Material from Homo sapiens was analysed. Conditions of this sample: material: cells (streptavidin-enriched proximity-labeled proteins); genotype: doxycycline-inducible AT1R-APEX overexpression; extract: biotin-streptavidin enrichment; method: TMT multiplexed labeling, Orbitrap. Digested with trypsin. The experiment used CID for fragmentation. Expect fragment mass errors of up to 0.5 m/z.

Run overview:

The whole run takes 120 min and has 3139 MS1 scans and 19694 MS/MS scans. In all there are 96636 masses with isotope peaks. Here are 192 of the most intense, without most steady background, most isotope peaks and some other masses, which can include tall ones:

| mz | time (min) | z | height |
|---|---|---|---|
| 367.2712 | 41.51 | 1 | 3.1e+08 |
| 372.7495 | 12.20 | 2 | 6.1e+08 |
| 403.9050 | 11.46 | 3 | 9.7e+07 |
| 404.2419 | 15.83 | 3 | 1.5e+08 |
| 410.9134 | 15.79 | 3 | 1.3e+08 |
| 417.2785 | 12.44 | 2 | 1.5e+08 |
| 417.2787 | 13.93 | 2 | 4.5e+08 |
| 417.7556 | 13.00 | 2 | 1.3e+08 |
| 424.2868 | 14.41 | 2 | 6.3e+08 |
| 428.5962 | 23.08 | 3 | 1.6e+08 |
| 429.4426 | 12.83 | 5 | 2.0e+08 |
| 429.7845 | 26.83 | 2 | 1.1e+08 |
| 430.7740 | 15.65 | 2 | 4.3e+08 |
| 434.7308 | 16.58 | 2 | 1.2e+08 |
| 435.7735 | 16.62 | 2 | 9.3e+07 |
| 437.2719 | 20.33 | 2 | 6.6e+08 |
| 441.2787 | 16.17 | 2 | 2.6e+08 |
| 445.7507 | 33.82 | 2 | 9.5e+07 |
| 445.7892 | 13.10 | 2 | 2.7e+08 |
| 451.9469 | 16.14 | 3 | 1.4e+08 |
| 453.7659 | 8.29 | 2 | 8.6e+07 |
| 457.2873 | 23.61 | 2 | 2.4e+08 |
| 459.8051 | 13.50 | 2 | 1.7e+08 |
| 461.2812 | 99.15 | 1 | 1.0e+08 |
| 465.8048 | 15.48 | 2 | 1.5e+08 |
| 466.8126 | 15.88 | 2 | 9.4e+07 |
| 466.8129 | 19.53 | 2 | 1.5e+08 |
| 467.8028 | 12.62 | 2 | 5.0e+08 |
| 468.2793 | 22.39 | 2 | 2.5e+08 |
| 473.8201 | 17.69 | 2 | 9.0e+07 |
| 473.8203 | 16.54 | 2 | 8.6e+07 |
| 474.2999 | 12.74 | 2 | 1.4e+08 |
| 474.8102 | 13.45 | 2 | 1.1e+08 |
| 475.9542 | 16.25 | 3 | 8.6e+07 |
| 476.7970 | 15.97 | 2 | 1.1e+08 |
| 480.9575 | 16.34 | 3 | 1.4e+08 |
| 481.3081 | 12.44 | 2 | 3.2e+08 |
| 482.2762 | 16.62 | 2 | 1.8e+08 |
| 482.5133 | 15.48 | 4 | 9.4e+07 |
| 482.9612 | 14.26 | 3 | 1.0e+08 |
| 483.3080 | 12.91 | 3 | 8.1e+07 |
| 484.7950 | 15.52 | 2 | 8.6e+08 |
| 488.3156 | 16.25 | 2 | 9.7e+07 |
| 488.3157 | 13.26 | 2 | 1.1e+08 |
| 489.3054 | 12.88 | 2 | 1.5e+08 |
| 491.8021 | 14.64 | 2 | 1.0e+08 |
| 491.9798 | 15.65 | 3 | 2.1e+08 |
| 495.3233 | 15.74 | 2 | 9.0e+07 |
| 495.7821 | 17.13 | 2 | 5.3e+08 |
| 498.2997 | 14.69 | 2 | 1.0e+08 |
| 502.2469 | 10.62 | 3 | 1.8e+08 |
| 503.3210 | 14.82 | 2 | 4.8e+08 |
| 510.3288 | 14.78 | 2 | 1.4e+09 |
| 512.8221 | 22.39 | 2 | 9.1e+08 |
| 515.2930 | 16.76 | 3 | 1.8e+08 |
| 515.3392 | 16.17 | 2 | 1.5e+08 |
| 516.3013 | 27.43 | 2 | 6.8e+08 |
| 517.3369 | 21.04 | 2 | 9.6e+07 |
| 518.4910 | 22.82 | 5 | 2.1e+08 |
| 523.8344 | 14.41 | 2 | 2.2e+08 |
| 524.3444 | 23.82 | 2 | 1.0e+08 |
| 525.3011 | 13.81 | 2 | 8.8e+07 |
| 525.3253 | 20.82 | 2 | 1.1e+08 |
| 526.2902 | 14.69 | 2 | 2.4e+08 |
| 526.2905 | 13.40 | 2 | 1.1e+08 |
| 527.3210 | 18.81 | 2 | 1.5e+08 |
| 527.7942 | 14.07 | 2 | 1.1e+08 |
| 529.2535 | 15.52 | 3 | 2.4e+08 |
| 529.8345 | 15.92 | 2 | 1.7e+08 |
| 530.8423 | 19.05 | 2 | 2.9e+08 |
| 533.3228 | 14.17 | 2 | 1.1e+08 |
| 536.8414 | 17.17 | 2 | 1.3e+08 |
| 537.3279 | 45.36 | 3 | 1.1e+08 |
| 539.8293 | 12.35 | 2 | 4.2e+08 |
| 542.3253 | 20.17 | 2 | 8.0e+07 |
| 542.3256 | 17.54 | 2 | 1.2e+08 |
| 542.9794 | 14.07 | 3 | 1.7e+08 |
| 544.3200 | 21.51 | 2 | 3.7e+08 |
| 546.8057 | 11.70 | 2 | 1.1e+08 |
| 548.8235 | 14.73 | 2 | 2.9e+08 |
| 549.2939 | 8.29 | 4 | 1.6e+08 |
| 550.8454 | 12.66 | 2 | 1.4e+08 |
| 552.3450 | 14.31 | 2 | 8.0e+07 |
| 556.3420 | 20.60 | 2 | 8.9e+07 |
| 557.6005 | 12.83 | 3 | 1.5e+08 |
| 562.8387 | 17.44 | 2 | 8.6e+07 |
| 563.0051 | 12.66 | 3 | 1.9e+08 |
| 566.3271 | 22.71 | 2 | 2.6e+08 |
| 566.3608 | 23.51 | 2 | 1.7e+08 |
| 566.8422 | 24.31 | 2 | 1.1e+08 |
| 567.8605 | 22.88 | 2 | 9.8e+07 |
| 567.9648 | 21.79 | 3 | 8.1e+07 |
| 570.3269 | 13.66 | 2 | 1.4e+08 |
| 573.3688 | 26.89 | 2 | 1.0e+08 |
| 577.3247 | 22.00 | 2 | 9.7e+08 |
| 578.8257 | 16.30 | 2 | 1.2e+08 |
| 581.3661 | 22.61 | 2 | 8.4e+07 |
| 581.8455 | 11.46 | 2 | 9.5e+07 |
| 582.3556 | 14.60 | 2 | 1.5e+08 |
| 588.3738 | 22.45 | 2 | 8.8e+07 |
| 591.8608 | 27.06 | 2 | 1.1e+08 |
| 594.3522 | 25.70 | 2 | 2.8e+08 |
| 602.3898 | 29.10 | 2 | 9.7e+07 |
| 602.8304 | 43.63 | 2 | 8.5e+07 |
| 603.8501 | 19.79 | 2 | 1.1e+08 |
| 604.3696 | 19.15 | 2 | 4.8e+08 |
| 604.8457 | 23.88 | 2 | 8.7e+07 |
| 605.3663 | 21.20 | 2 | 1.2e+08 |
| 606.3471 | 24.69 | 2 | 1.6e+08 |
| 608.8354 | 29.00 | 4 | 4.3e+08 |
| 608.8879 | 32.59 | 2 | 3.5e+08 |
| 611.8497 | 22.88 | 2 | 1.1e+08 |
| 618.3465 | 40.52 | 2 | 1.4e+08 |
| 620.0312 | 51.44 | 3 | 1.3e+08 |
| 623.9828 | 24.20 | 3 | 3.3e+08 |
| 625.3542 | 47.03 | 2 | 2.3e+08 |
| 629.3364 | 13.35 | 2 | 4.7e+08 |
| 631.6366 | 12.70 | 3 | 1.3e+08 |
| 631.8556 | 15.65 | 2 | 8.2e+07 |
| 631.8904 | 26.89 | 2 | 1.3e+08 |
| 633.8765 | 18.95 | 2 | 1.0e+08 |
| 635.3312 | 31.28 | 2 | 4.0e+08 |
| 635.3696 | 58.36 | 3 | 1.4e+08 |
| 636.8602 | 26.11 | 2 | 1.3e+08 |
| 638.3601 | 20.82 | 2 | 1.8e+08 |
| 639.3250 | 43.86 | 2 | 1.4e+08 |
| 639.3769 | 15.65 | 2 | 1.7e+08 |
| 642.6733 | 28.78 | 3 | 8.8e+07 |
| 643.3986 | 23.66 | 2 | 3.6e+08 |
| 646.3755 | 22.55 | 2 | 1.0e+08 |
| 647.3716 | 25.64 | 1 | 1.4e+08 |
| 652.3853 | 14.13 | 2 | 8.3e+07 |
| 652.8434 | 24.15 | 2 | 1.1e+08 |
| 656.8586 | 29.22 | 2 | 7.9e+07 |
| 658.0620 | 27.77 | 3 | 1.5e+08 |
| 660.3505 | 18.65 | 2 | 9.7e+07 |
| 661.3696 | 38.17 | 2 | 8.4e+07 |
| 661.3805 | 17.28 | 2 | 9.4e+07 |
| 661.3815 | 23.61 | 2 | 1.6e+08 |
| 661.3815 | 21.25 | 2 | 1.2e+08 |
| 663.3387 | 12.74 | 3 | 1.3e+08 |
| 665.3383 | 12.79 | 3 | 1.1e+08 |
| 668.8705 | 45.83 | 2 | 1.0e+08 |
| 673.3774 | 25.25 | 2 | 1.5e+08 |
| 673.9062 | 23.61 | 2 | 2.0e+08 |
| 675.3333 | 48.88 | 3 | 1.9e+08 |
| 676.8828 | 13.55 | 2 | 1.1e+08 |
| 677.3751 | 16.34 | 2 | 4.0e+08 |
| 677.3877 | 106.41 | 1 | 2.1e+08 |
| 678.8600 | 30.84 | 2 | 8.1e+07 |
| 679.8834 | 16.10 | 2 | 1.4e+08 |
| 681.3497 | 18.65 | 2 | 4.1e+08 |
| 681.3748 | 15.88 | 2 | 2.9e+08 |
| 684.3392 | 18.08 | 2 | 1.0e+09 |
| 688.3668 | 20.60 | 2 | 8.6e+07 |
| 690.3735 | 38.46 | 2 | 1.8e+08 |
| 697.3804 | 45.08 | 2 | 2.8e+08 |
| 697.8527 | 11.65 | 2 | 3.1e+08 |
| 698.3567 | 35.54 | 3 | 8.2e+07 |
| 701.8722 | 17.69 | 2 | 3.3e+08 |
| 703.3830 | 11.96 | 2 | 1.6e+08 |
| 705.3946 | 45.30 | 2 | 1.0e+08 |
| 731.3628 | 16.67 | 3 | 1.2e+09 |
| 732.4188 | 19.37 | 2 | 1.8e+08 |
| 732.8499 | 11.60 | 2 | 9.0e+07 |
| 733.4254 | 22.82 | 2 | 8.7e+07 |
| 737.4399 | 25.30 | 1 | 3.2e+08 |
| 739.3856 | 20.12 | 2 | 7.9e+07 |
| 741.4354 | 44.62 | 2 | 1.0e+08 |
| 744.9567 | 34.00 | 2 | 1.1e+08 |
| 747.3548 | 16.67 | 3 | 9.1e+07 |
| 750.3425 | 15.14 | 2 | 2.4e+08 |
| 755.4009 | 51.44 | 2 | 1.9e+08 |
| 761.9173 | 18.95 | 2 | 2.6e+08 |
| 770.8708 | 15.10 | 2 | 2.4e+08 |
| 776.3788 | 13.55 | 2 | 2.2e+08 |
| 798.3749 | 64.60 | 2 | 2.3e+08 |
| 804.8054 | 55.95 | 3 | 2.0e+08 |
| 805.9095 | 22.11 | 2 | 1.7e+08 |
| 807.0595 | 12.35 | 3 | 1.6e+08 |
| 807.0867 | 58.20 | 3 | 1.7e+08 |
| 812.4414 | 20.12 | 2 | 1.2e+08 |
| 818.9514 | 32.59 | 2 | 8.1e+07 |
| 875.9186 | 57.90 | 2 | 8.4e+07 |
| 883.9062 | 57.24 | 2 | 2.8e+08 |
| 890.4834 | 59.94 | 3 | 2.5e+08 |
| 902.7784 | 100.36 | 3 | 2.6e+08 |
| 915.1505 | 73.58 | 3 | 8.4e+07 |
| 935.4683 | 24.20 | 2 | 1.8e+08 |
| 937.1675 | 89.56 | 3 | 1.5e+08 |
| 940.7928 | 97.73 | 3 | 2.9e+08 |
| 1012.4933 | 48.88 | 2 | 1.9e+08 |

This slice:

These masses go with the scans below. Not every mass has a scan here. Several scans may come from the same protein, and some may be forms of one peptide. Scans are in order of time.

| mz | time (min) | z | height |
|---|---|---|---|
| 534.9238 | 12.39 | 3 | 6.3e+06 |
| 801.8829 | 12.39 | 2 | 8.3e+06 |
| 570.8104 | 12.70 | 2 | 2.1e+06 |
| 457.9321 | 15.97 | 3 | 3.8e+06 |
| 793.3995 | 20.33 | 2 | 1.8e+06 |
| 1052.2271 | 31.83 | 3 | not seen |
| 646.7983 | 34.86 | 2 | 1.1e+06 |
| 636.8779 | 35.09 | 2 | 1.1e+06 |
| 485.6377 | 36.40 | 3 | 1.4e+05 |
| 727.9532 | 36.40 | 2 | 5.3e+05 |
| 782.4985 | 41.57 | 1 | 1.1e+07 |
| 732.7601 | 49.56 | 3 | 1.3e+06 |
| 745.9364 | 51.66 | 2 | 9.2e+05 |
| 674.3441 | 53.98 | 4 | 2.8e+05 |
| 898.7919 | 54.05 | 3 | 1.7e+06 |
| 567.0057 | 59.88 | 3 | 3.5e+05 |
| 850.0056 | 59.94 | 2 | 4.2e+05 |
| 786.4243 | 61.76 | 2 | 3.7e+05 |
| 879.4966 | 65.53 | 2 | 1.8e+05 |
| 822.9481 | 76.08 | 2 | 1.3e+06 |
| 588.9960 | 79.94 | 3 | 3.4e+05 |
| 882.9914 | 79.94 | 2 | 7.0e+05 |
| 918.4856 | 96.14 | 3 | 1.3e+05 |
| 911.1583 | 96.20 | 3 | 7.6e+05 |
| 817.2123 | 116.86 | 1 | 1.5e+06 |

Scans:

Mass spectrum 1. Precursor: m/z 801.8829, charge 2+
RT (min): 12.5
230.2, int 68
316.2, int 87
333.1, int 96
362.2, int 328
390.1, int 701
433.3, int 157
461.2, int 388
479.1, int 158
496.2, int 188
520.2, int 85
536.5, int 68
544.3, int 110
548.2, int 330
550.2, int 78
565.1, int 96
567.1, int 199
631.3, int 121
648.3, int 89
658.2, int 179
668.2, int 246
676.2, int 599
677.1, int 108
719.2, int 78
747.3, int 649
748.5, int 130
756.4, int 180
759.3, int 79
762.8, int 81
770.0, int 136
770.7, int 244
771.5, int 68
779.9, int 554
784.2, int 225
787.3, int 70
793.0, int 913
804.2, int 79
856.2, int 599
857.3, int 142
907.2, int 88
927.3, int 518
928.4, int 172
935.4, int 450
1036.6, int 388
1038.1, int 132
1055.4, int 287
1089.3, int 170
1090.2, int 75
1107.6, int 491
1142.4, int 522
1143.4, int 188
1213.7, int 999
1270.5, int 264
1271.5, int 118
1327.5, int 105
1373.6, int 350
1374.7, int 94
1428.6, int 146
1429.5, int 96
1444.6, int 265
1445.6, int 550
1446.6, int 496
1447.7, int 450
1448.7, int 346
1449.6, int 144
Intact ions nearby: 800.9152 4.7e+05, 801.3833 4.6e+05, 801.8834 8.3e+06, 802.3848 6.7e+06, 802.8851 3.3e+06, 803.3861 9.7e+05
Sequence: [+229.1629]-C[+57.0215]ASQAGMTAYGTR
Confidence in the match: 0.99
Runners-up: -
Peak assignments:
333.1: y3+
496.2: y4+
567.1: y5+
668.2: y6+
856.2: y8+
927.3: y9+
1055.4: y10+
1142.4: y11+
390.1: b1+
461.2: b2+
548.2: b3+
676.2: b4+
747.3: b5+
804.2: b6+
935.4: b7+
1270.5: b10+
1327.5: b11+
1428.6: b12+
316.2: y3-NH3+
479.1: y4-NH3+
550.2: y5-NH3+
658.2: b4-H2O+
787.3: b6-NH3+
362.2: a1+
433.3: a2+
520.2: a3+
648.3: a4+
719.2: a5+
793.0: precursor-H2O++
677.1: b4+ 13C
857.3: y8+ 13C
928.4: y9+ 13C
1143.4: y11+ 13C
1271.5: b10+ 13C
1429.5: b12+ 13C

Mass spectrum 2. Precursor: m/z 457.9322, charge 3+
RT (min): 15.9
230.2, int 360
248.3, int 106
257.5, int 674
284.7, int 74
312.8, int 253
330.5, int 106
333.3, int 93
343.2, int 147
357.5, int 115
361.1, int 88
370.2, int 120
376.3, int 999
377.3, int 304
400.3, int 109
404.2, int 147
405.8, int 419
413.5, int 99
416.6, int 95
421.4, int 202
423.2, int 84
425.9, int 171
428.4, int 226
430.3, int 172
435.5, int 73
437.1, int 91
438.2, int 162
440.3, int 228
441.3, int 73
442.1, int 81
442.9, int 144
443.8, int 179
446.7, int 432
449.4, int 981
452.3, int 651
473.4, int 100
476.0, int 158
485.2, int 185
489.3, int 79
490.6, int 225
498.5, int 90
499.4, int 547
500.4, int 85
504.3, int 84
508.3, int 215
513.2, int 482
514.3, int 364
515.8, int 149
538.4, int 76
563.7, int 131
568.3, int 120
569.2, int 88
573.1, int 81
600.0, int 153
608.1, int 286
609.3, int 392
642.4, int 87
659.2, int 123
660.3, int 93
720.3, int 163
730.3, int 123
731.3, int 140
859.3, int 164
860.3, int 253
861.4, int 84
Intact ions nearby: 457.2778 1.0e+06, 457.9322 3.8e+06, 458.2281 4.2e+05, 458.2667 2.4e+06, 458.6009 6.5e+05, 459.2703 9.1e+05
Sequence: [+229.1629]-LGVC[+57.0215]AEHK[+229.1629]
Confidence in the match: 0.99
Runners-up: -
Peak assignments:
376.3: y1+
513.2: y2+
257.5: y2++
642.4: y3+
357.5: y4++
437.1: y5++
343.2: b1+
400.3: b2+
499.4: b3+
659.2: b4+
730.3: b5+
859.3: b6+
430.3: b6++
452.3: precursor-H2O+++
377.3: y1+ 13C
500.4: b3+ 13C

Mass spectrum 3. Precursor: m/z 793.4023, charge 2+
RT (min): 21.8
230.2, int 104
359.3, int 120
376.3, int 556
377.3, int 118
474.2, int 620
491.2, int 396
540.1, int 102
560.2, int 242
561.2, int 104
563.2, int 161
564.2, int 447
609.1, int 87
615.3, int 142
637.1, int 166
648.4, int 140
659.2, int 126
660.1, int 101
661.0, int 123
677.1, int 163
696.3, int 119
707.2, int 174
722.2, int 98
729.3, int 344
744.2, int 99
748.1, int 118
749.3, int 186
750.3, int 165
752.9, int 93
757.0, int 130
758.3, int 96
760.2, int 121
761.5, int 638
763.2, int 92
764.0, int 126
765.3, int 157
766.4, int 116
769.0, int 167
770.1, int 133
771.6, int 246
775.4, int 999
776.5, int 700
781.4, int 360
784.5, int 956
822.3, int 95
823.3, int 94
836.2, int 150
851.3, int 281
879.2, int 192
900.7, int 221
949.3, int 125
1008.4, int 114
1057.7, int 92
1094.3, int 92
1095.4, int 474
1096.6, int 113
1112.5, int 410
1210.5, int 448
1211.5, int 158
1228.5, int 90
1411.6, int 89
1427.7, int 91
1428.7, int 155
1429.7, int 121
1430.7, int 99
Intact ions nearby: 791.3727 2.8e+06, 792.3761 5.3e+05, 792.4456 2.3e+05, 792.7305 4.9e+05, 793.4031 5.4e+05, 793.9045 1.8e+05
Sequence: [+229.1629]-EDYIETDDK[+229.1629]
Confidence in the match: 0.99
Runners-up: -
Peak assignments:
376.3: y1+
491.2: y2+
707.2: y4+
836.2: y5+
949.3: y6+
1112.5: y7+
474.2: b2+
637.1: b3+
879.2: b5+
1095.4: b7+
1210.5: b8+
609.1: a3+
359.3: b1+ or y1-NH3+
784.5: precursor-H2O++
377.3: y1+ 13C
1096.6: b7+ 13C
1211.5: b8+ 13C

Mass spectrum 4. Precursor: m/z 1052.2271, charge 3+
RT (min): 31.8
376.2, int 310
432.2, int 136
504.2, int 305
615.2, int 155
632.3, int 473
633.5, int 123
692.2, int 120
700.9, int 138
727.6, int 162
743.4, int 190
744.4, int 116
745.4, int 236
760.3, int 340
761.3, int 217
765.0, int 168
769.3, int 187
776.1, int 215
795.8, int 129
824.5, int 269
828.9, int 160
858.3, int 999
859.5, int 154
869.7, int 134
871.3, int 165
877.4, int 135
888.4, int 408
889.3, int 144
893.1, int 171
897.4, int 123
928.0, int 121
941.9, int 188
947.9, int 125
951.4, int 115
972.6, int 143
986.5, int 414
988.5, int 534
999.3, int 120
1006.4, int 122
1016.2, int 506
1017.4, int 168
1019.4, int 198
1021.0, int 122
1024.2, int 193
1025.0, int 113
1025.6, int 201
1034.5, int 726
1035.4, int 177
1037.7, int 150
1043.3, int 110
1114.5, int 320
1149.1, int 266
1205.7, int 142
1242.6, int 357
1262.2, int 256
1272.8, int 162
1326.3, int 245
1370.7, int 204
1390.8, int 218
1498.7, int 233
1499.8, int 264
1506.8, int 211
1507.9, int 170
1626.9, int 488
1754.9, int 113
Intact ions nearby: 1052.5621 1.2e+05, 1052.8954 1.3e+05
Sequence: [+229.1629]-SDLSLIQQQQQQQQQQQQQQK[+229.1629]Q
Confidence in the match: 0.99
Runners-up: -
Peak assignments:
504.2: y2+
632.3: y3+
760.3: y4+
888.4: y5+
700.9: y9++
765.0: y10++
828.9: y11++
893.1: y12++
1021.0: y14++
1149.1: y16++
1205.7: y17++
432.2: b2+
745.4: b5+
858.3: b6+
986.5: b7+
1114.5: b8+
1242.6: b9+
1370.7: b10+
1498.7: b11+
1626.9: b12+
1754.9: b13+
941.9: b14++
1006.4: b15++
1326.3: b20++
743.4: y4-NH3+
615.2: y3-NH3+ or b4-NH3+
1262.2: y18++ or b19++
633.5: y3+ 13C
744.4: y4-NH3+ 13C
761.3: y4+ 13C
859.5: b6+ 13C
889.3: y5+ 13C
1499.8: b11+ 13C

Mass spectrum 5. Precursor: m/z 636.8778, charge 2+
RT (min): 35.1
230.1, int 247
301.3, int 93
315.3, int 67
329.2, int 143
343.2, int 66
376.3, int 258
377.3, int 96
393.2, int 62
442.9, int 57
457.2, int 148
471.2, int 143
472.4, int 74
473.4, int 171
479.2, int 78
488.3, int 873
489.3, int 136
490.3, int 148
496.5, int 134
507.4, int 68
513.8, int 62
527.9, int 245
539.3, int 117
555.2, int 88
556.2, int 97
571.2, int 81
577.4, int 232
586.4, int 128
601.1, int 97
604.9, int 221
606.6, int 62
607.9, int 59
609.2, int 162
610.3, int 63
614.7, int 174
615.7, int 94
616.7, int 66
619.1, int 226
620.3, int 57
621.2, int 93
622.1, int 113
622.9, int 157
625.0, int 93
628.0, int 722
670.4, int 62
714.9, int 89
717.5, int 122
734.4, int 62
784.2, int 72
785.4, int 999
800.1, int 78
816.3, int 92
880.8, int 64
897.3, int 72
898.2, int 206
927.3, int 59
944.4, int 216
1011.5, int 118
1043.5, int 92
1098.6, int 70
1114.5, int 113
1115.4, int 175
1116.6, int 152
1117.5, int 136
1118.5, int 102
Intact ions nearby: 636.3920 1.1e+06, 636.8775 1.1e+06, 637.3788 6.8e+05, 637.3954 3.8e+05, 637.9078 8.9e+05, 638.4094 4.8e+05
Sequence: [+229.1629]-VQVNDIISR
Confidence in the match: 0.99
Runners-up: -
Peak assignments:
488.3: y4+
717.5: y6+
816.3: y7+
944.4: y8+
329.2: b1+
457.2: b2+
556.2: b3+
670.4: b4+
785.4: b5+
1011.5: b7+
1098.6: b8+
539.3: b3-NH3+
301.3: a1+
628.0: precursor-H2O++
489.3: y4+ 13C

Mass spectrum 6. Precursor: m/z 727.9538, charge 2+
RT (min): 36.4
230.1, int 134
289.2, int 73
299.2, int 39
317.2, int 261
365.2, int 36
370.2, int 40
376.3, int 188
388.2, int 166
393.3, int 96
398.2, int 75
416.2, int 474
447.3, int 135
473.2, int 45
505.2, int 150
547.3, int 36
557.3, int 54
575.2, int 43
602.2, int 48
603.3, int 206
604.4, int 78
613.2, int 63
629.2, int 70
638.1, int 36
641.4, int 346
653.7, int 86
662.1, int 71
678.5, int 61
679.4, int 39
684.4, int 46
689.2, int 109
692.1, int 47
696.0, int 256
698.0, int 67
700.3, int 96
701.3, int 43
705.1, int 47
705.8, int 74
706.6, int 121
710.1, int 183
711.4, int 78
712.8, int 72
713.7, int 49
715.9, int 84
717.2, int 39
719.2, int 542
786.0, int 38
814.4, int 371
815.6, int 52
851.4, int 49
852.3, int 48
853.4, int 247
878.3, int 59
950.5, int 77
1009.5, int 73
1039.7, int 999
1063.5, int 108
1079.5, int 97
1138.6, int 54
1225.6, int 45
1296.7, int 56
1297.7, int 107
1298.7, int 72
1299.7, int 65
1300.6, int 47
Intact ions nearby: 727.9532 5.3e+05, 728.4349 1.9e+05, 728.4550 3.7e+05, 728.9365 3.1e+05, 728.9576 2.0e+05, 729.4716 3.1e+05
Sequence: [+229.1629]-SVPQPLVEK[+229.1629]
Confidence in the match: 0.99
Runners-up: -
Peak assignments:
376.3: y1+
505.2: y2+
814.4: y5+
1039.7: y7+
1138.6: y8+
317.2: b1+
416.2: b2+
641.4: b4+
851.4: b6+
950.5: b7+
1079.5: b8+
700.3: y4-NH3+
398.2: b2-H2O+
289.2: a1+
388.2: a2+
719.2: precursor-H2O++
701.3: y4-NH3+ 13C
815.6: y5+ 13C

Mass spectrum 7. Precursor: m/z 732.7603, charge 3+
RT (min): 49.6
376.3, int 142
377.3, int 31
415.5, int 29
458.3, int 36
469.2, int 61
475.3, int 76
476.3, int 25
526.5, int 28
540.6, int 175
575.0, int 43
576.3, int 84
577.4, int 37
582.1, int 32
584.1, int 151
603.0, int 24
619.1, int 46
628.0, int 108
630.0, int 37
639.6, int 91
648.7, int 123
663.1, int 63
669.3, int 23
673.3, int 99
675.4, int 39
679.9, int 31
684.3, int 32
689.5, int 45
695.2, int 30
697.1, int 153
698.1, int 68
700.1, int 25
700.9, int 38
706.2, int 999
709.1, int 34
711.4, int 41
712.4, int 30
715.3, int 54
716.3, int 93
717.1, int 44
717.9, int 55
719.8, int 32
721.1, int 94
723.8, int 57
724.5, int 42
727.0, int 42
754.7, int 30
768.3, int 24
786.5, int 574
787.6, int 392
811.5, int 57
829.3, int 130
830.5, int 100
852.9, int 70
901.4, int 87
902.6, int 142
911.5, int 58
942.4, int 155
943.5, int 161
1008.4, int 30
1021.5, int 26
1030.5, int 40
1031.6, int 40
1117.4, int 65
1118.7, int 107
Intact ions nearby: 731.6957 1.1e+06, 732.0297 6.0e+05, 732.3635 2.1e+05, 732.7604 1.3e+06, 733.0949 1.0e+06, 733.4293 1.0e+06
Sequence: [+229.1629]-SQGTLIIHSEDPLTVK[+229.1629]
Confidence in the match: 0.99
Runners-up: -
Peak assignments:
376.3: y1+
475.3: y2+
576.3: y3+
689.5: y4+
786.5: y5+
901.4: y6+
1030.5: y7+
1117.4: y8+
628.0: y9++
684.3: y10++
716.3: b5+
829.3: b6+
942.4: b7+
540.6: b8++
584.1: b9++
648.7: b10++
706.2: b11++
458.3: y2-NH3+
377.3: y1+ 13C
476.3: y2+ 13C
577.4: y3+ 13C

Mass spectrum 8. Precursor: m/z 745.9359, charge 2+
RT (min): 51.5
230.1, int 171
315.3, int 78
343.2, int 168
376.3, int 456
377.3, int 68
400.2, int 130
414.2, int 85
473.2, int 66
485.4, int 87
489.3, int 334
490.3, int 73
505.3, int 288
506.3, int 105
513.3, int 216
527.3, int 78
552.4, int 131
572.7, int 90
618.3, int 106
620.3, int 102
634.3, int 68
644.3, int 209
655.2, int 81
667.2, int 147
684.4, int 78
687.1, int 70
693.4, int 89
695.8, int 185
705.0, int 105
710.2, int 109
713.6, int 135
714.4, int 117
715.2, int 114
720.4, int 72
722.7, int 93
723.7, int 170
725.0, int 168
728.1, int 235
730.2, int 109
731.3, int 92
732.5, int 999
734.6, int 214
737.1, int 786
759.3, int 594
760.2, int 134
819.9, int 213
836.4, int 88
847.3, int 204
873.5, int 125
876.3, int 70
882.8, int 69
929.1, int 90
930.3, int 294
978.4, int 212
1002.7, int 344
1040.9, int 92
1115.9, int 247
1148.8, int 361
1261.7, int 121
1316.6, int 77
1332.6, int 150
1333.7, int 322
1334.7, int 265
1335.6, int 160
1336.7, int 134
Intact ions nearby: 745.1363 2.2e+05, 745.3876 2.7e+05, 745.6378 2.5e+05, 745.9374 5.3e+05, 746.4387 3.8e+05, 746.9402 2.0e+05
Sequence: [+229.1629]-LGLMDNEIK[+229.1629]
Confidence in the match: 0.99
Runners-up: -
Peak assignments:
376.3: y1+
489.3: y2+
618.3: y3+
732.5: y4+
847.3: y5+
978.4: y6+
1148.8: y8+
343.2: b1+
400.2: b2+
513.3: b3+
644.3: b4+
759.3: b5+
873.5: b6+
1002.7: b7+
315.3: a1+
485.4: a3+
737.1: precursor-H2O++
377.3: y1+ 13C
490.3: y2+ 13C
760.2: b5+ 13C

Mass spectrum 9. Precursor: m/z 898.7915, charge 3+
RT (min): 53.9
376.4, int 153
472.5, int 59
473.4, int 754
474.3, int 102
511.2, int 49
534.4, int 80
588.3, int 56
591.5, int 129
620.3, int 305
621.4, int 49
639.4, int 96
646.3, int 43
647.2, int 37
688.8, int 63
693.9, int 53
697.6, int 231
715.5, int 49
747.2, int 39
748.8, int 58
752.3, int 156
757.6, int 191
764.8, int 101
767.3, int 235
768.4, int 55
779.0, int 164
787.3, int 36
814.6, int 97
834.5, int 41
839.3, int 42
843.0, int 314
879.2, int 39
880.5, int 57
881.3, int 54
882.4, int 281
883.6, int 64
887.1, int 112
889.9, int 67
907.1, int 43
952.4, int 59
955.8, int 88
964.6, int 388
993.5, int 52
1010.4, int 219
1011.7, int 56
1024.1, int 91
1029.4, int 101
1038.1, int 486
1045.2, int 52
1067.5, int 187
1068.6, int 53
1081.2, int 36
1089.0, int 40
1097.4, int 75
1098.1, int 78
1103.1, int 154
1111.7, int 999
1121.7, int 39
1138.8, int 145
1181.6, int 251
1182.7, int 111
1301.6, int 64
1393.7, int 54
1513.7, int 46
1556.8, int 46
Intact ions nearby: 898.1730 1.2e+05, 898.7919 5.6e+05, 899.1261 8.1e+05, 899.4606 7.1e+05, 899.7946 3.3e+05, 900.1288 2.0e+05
Sequence: [+229.1629]-GSHQISLDNPDYQQDFFPK[+229.1629]
Confidence in the match: 0.99
Runners-up: -
Peak assignments:
473.4: y2+
620.3: y3+
767.3: y4+
882.4: y5+
1010.4: y6+
1138.8: y7+
1301.6: y8+
1513.7: y10+
757.6: y10++
814.6: y11++
511.2: b3+
639.4: b4+
752.3: b5+
839.3: b6+
952.4: b7+
1067.5: b8+
534.4: b8++
1181.6: b9+
591.5: b9++
1393.7: b11+
697.6: b11++
1556.8: b12+
779.0: b12++
843.0: b13++
907.1: b14++
964.6: b15++
1038.1: b16++
1111.7: b17++
993.5: y6-NH3+
376.4: y1+ or b5++
955.8: b15-NH3++ or b15-H2O++
1029.4: b16-H2O++ or b16-NH3++
474.3: y2+ 13C
621.4: y3+ 13C
768.4: y4+ 13C
883.6: y5+ 13C
1068.6: b8+ 13C
1182.7: b9+ 13C

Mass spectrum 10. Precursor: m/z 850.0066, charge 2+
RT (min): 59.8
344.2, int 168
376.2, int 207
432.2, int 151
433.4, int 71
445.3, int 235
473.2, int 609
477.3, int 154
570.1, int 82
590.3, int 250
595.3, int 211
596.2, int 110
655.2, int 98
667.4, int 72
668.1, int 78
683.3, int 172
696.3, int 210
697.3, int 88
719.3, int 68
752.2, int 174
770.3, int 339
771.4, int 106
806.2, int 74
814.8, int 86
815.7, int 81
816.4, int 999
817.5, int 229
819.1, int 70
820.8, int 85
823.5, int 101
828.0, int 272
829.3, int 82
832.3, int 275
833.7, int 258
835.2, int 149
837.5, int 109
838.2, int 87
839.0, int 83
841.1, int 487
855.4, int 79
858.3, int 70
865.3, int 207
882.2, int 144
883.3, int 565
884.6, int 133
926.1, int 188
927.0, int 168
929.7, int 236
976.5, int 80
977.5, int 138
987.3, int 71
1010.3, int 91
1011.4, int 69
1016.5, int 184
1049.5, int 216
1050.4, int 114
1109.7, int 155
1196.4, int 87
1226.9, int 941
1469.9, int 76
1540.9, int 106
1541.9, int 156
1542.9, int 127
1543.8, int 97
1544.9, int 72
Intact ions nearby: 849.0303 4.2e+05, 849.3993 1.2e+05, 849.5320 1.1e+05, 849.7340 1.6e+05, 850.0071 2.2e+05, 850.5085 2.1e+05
Sequence: [+229.1629]-NEPLSLPELTK[+229.1629]
Confidence in the match: 0.99
Runners-up: -
Peak assignments:
376.2: y1+
477.3: y2+
590.3: y3+
719.3: y4+
816.4: y5+
929.7: y6+
1016.5: y7+
1226.9: y9+
344.2: b1+
473.2: b2+
570.1: b3+
683.3: b4+
770.3: b5+
883.3: b6+
1109.7: b8+
752.2: b5-H2O+
865.3: b6-H2O+
445.3: a2+
855.4: a6+
841.1: precursor-H2O++
771.4: b5+ 13C
817.5: y5+ 13C

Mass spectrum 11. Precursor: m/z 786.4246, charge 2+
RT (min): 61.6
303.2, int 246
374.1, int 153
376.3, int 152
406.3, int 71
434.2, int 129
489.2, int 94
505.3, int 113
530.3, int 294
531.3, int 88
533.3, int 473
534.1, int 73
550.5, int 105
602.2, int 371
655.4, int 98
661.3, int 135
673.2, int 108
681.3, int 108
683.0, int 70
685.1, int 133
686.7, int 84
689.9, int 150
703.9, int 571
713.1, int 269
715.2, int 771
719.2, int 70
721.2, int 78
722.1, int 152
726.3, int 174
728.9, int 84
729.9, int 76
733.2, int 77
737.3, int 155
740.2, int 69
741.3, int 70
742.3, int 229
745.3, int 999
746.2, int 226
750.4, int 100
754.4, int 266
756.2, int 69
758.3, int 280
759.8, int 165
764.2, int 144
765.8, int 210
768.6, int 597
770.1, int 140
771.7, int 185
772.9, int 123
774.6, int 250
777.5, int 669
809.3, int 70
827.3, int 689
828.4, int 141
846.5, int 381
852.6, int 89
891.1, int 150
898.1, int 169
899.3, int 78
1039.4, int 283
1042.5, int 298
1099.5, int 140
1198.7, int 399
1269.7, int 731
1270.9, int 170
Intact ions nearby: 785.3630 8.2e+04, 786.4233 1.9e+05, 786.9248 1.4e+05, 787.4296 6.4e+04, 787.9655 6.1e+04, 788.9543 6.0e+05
Sequence: [+229.1629]-GFVPDTPVGVAHF
Confidence in the match: 0.99
Runners-up: -
Peak assignments:
303.2: y2+
374.1: y3+
530.3: y5+
726.3: y7+
827.3: y8+
1039.4: y10+
434.2: b2+
533.3: b3+
745.3: b5+
846.5: b6+
1042.5: b8+
1099.5: b9+
1198.7: b10+
1269.7: b11+
703.9: b12++
809.3: y8-H2O+
406.3: a2+
505.3: a3+
777.5: precursor-H2O++
531.3: y5+ 13C
534.1: b3+ 13C
746.2: b5+ 13C
1270.9: b11+ 13C

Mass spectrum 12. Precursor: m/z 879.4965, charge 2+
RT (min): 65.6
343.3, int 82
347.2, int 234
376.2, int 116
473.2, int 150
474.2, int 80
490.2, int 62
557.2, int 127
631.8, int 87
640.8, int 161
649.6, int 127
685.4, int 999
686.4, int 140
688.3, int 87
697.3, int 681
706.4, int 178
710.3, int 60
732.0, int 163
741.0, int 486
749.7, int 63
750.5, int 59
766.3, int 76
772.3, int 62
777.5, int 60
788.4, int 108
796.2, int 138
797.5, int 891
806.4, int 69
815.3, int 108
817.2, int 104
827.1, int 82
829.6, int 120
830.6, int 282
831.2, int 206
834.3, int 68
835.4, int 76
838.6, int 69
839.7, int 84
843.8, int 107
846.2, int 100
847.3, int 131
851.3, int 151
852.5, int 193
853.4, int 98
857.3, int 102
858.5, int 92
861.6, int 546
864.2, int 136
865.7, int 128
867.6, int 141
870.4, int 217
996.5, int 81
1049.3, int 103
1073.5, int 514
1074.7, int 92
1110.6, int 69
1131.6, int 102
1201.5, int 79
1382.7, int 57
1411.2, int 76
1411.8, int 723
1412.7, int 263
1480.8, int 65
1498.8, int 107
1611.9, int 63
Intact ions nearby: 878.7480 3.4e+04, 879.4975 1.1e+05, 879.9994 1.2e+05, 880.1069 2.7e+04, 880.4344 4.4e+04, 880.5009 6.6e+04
Sequence: [+229.1629]-LTLQPVDNSTISLQ
Confidence in the match: 0.99
Runners-up: -
Peak assignments:
347.2: y3+
1073.5: y10+
1201.5: y11+
343.3: b1+
557.2: b3+
685.4: b4+
996.5: b7+
1110.6: b8+
1411.8: b11+
1498.8: b12+
1611.9: b13+
1480.8: b12-H2O+
870.4: precursor-H2O++
686.4: b4+ 13C
1412.7: b11+ 13C

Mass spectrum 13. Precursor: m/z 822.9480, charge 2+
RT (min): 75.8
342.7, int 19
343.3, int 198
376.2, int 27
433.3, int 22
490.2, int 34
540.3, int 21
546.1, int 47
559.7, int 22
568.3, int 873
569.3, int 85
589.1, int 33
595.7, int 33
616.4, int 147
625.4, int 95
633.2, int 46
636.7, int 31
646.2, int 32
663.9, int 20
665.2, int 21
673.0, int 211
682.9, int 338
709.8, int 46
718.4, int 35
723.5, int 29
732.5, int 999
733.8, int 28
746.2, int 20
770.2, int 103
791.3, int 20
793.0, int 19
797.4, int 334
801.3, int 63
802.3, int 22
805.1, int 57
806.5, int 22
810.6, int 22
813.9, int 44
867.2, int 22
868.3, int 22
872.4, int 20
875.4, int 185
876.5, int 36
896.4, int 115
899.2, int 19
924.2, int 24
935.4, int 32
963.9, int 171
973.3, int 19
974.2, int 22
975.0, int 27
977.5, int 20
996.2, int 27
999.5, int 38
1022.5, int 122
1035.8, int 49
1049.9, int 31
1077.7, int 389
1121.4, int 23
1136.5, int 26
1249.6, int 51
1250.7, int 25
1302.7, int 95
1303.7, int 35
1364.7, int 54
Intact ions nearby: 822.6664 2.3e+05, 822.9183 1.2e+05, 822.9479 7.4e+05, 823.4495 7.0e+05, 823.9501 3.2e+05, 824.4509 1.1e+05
Sequence: [+229.1629]-LPQPPIC[+57.0215]TIDVY
Confidence in the match: 0.99
Runners-up: -
Peak assignments:
770.2: y6+
1077.7: y9+
1302.7: y11+
343.3: b1+
568.3: b3+
665.2: b4+
875.4: b6+
1136.5: b8+
1249.6: b9+
1364.7: b10+
540.3: a3+
813.9: precursor-H2O++
569.3: b3+ 13C
876.5: b6+ 13C
1250.7: b9+ 13C
1303.7: y11+ 13C

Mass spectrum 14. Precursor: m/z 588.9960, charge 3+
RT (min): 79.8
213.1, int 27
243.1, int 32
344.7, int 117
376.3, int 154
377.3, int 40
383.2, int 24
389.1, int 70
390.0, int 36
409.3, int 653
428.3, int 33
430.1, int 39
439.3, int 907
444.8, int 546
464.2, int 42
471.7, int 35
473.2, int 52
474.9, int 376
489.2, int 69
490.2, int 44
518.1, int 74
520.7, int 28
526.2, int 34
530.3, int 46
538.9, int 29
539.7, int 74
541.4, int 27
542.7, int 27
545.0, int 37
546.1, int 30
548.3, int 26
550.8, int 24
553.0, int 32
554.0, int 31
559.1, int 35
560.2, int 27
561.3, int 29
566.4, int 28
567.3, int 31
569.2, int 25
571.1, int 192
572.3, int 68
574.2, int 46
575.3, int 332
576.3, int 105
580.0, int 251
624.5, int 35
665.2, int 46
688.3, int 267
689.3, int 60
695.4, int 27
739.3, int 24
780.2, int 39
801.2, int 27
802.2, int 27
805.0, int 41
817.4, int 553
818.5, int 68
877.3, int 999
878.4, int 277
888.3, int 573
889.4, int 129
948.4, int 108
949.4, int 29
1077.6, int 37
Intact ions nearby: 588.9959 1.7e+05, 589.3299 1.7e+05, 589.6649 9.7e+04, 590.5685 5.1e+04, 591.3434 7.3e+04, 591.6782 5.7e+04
Sequence: [+229.1629]-VVFIEAPDFETLR
Confidence in the match: 0.99
Runners-up: -
Peak assignments:
389.1: y3+
518.1: y4+
665.2: y5+
780.2: y6+
877.3: y7+
439.3: y7++
948.4: y8+
474.9: y8++
428.3: b2+
575.3: b3+
688.3: b4+
344.7: b4++
817.4: b5+
409.3: b5++
888.3: b6+
444.8: b6++
550.8: b8++
739.3: b11++
576.3: b3+ 13C
689.3: b4+ 13C
818.5: b5+ 13C
878.4: y7+ 13C
889.4: b6+ 13C
949.4: y8+ 13C

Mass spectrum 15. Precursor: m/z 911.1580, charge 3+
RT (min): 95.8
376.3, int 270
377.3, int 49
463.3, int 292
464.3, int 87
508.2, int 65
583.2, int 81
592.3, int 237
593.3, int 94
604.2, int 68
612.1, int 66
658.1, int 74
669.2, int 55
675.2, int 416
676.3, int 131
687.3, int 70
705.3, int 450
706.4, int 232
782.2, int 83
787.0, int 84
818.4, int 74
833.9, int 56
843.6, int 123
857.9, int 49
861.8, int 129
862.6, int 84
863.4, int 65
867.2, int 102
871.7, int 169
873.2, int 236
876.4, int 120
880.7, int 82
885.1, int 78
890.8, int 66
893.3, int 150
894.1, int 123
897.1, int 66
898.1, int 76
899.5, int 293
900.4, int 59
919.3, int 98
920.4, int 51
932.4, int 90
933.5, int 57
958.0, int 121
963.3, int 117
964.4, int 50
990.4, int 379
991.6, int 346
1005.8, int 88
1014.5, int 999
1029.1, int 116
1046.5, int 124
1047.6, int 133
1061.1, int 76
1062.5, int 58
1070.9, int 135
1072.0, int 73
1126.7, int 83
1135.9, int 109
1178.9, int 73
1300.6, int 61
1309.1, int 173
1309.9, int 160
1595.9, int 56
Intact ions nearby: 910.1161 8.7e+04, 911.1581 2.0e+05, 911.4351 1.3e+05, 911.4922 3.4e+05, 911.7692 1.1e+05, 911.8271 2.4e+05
Sequence: [+229.1629]-DTGTAPFAPNLEEINNILESK[+229.1629]
Confidence in the match: 0.99
Runners-up: -
Peak assignments:
376.3: y1+
463.3: y2+
592.3: y3+
705.3: y4+
818.4: y5+
932.4: y6+
1046.5: y7+
871.7: y13++
1029.1: y16++
604.2: b4+
675.2: b5+
919.3: b7+
990.4: b8+
787.0: b13++
843.6: b14++
1014.5: b17++
1070.9: b18++
687.3: y4-H2O+
898.1: y14-H2O++
377.3: y1+ 13C
464.3: y2+ 13C
593.3: y3+ 13C
676.3: b5+ 13C
706.4: y4+ 13C
920.4: b7+ 13C
933.5: y6+ 13C

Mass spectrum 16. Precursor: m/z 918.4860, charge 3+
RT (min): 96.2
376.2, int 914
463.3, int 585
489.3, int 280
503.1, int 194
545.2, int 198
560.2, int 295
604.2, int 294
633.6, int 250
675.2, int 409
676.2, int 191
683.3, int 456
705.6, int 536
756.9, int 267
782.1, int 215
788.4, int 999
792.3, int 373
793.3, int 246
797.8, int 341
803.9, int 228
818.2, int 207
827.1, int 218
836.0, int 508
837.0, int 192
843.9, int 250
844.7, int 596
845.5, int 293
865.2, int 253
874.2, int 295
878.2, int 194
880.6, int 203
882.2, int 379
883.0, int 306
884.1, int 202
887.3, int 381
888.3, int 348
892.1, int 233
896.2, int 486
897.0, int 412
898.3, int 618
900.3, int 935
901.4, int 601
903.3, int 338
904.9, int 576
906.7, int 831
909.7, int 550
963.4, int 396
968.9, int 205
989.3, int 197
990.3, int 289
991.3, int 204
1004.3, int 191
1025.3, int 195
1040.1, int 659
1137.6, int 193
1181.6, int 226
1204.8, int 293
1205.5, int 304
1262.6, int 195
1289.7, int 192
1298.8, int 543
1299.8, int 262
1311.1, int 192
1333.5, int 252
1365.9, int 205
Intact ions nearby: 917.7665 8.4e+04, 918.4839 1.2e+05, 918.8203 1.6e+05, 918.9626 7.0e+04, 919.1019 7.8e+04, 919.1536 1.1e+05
Compared with scan 15, the neutral mass is about 21.98 Da heavier. Shared peaks include that scan's b4+, b5+, b8+, y1+, y2+ and y4+. Moved by the same mass, divided by the ion's charge: that scan's b13++ to 797.8, b17++ to 1025.3, y16++ to 1040.1.
Sequence: [+229.1629]-DTGTAPFAPNLEEINNILESK[+229.1629] with a sodium ion in place of a proton (+21.982 Da) (unlocalised)
Confidence in the match: 0.90
Runners-up: -
Peak assignments:
376.2: y1+
463.3: y2+
705.6: y4+
1040.1: y16++
1205.5: y20++
503.1: b3+
604.2: b4+
675.2: b5+
990.3: b8+
797.8: b13++
968.9: b16++
1025.3: b17++
845.5: b14-H2O++
676.2: b5+ 13C
991.3: b8+ 13C

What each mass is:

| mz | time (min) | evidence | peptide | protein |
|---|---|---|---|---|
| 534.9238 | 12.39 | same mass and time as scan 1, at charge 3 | [+229.1629]-C[+57.0215]ASQAGMTAYGTR | CNN3 |
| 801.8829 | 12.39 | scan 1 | [+229.1629]-C[+57.0215]ASQAGMTAYGTR | CNN3 |
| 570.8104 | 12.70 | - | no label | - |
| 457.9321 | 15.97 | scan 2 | [+229.1629]-LGVC[+57.0215]AEHK[+229.1629] | ITGB1 |
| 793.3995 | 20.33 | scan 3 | [+229.1629]-EDYIETDDK[+229.1629] | LMTK2 |
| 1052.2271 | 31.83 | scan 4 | [+229.1629]-SDLSLIQQQQQQQQQQQQQQK[+229.1629]Q | FAM171B |
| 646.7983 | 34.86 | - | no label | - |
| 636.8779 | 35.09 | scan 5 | [+229.1629]-VQVNDIISR | FAM171B |
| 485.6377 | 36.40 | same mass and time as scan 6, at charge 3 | [+229.1629]-SVPQPLVEK[+229.1629] | COBLL1 |
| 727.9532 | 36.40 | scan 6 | [+229.1629]-SVPQPLVEK[+229.1629] | COBLL1 |
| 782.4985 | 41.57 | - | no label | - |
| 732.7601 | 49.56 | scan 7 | [+229.1629]-SQGTLIIHSEDPLTVK[+229.1629] | COBLL1 |
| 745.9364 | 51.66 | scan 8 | [+229.1629]-LGLMDNEIK[+229.1629] | TNFRSF10B |
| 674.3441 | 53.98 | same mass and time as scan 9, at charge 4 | [+229.1629]-GSHQISLDNPDYQQDFFPK[+229.1629] | EGFR |
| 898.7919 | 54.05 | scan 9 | [+229.1629]-GSHQISLDNPDYQQDFFPK[+229.1629] | EGFR |
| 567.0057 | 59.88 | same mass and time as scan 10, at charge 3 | [+229.1629]-NEPLSLPELTK[+229.1629] | GEMIN5 |
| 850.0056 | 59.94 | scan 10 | [+229.1629]-NEPLSLPELTK[+229.1629] | GEMIN5 |
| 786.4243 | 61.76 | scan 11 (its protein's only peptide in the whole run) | [+229.1629]-GFVPDTPVGVAHF | IQSEC1 (rests on one peptide) |
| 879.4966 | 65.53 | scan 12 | [+229.1629]-LTLQPVDNSTISLQ | CNN3 |
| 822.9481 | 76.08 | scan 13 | [+229.1629]-LPQPPIC[+57.0215]TIDVY | EGFR (or a close relative) |
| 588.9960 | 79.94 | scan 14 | [+229.1629]-VVFIEAPDFETLR | MPP2 |
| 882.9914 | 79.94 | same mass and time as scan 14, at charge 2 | [+229.1629]-VVFIEAPDFETLR | MPP2 |
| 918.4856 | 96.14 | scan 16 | [+229.1629]-DTGTAPFAPNLEEINNILESK[+229.1629], carrying a sodium ion in place of a proton (+21.982 Da) at an undetermined site | COBLL1 |
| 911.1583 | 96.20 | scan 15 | [+229.1629]-DTGTAPFAPNLEEINNILESK[+229.1629] | COBLL1 |
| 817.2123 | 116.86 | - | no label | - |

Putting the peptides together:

- Scans 1 and 12: 2 peptides of Calponin-3 (CNN3, Q15417). These scans cover residues 173-185 and 233-246 of its 329 residues.
- Scans 4 and 5: 2 peptides of Protein FAM171B (FAM171B, Q6P995). These scans cover residues 37-58 and 87-95 of its 826 residues.
- Scans 6, 7, 15 and 16: 3 peptides of Cordon-bleu protein-like 1 (COBLL1, Q53SF7). These scans cover residues 659-674, 832-852 and 925-933 of its 1128 residues.
- Scans 9 and 13: 2 peptides of Epidermal growth factor receptor (EGFR, P00533). These scans cover residues 933-944 and 1161-1179 of its 1210 residues. 1 of the peptides could also come from a close relative.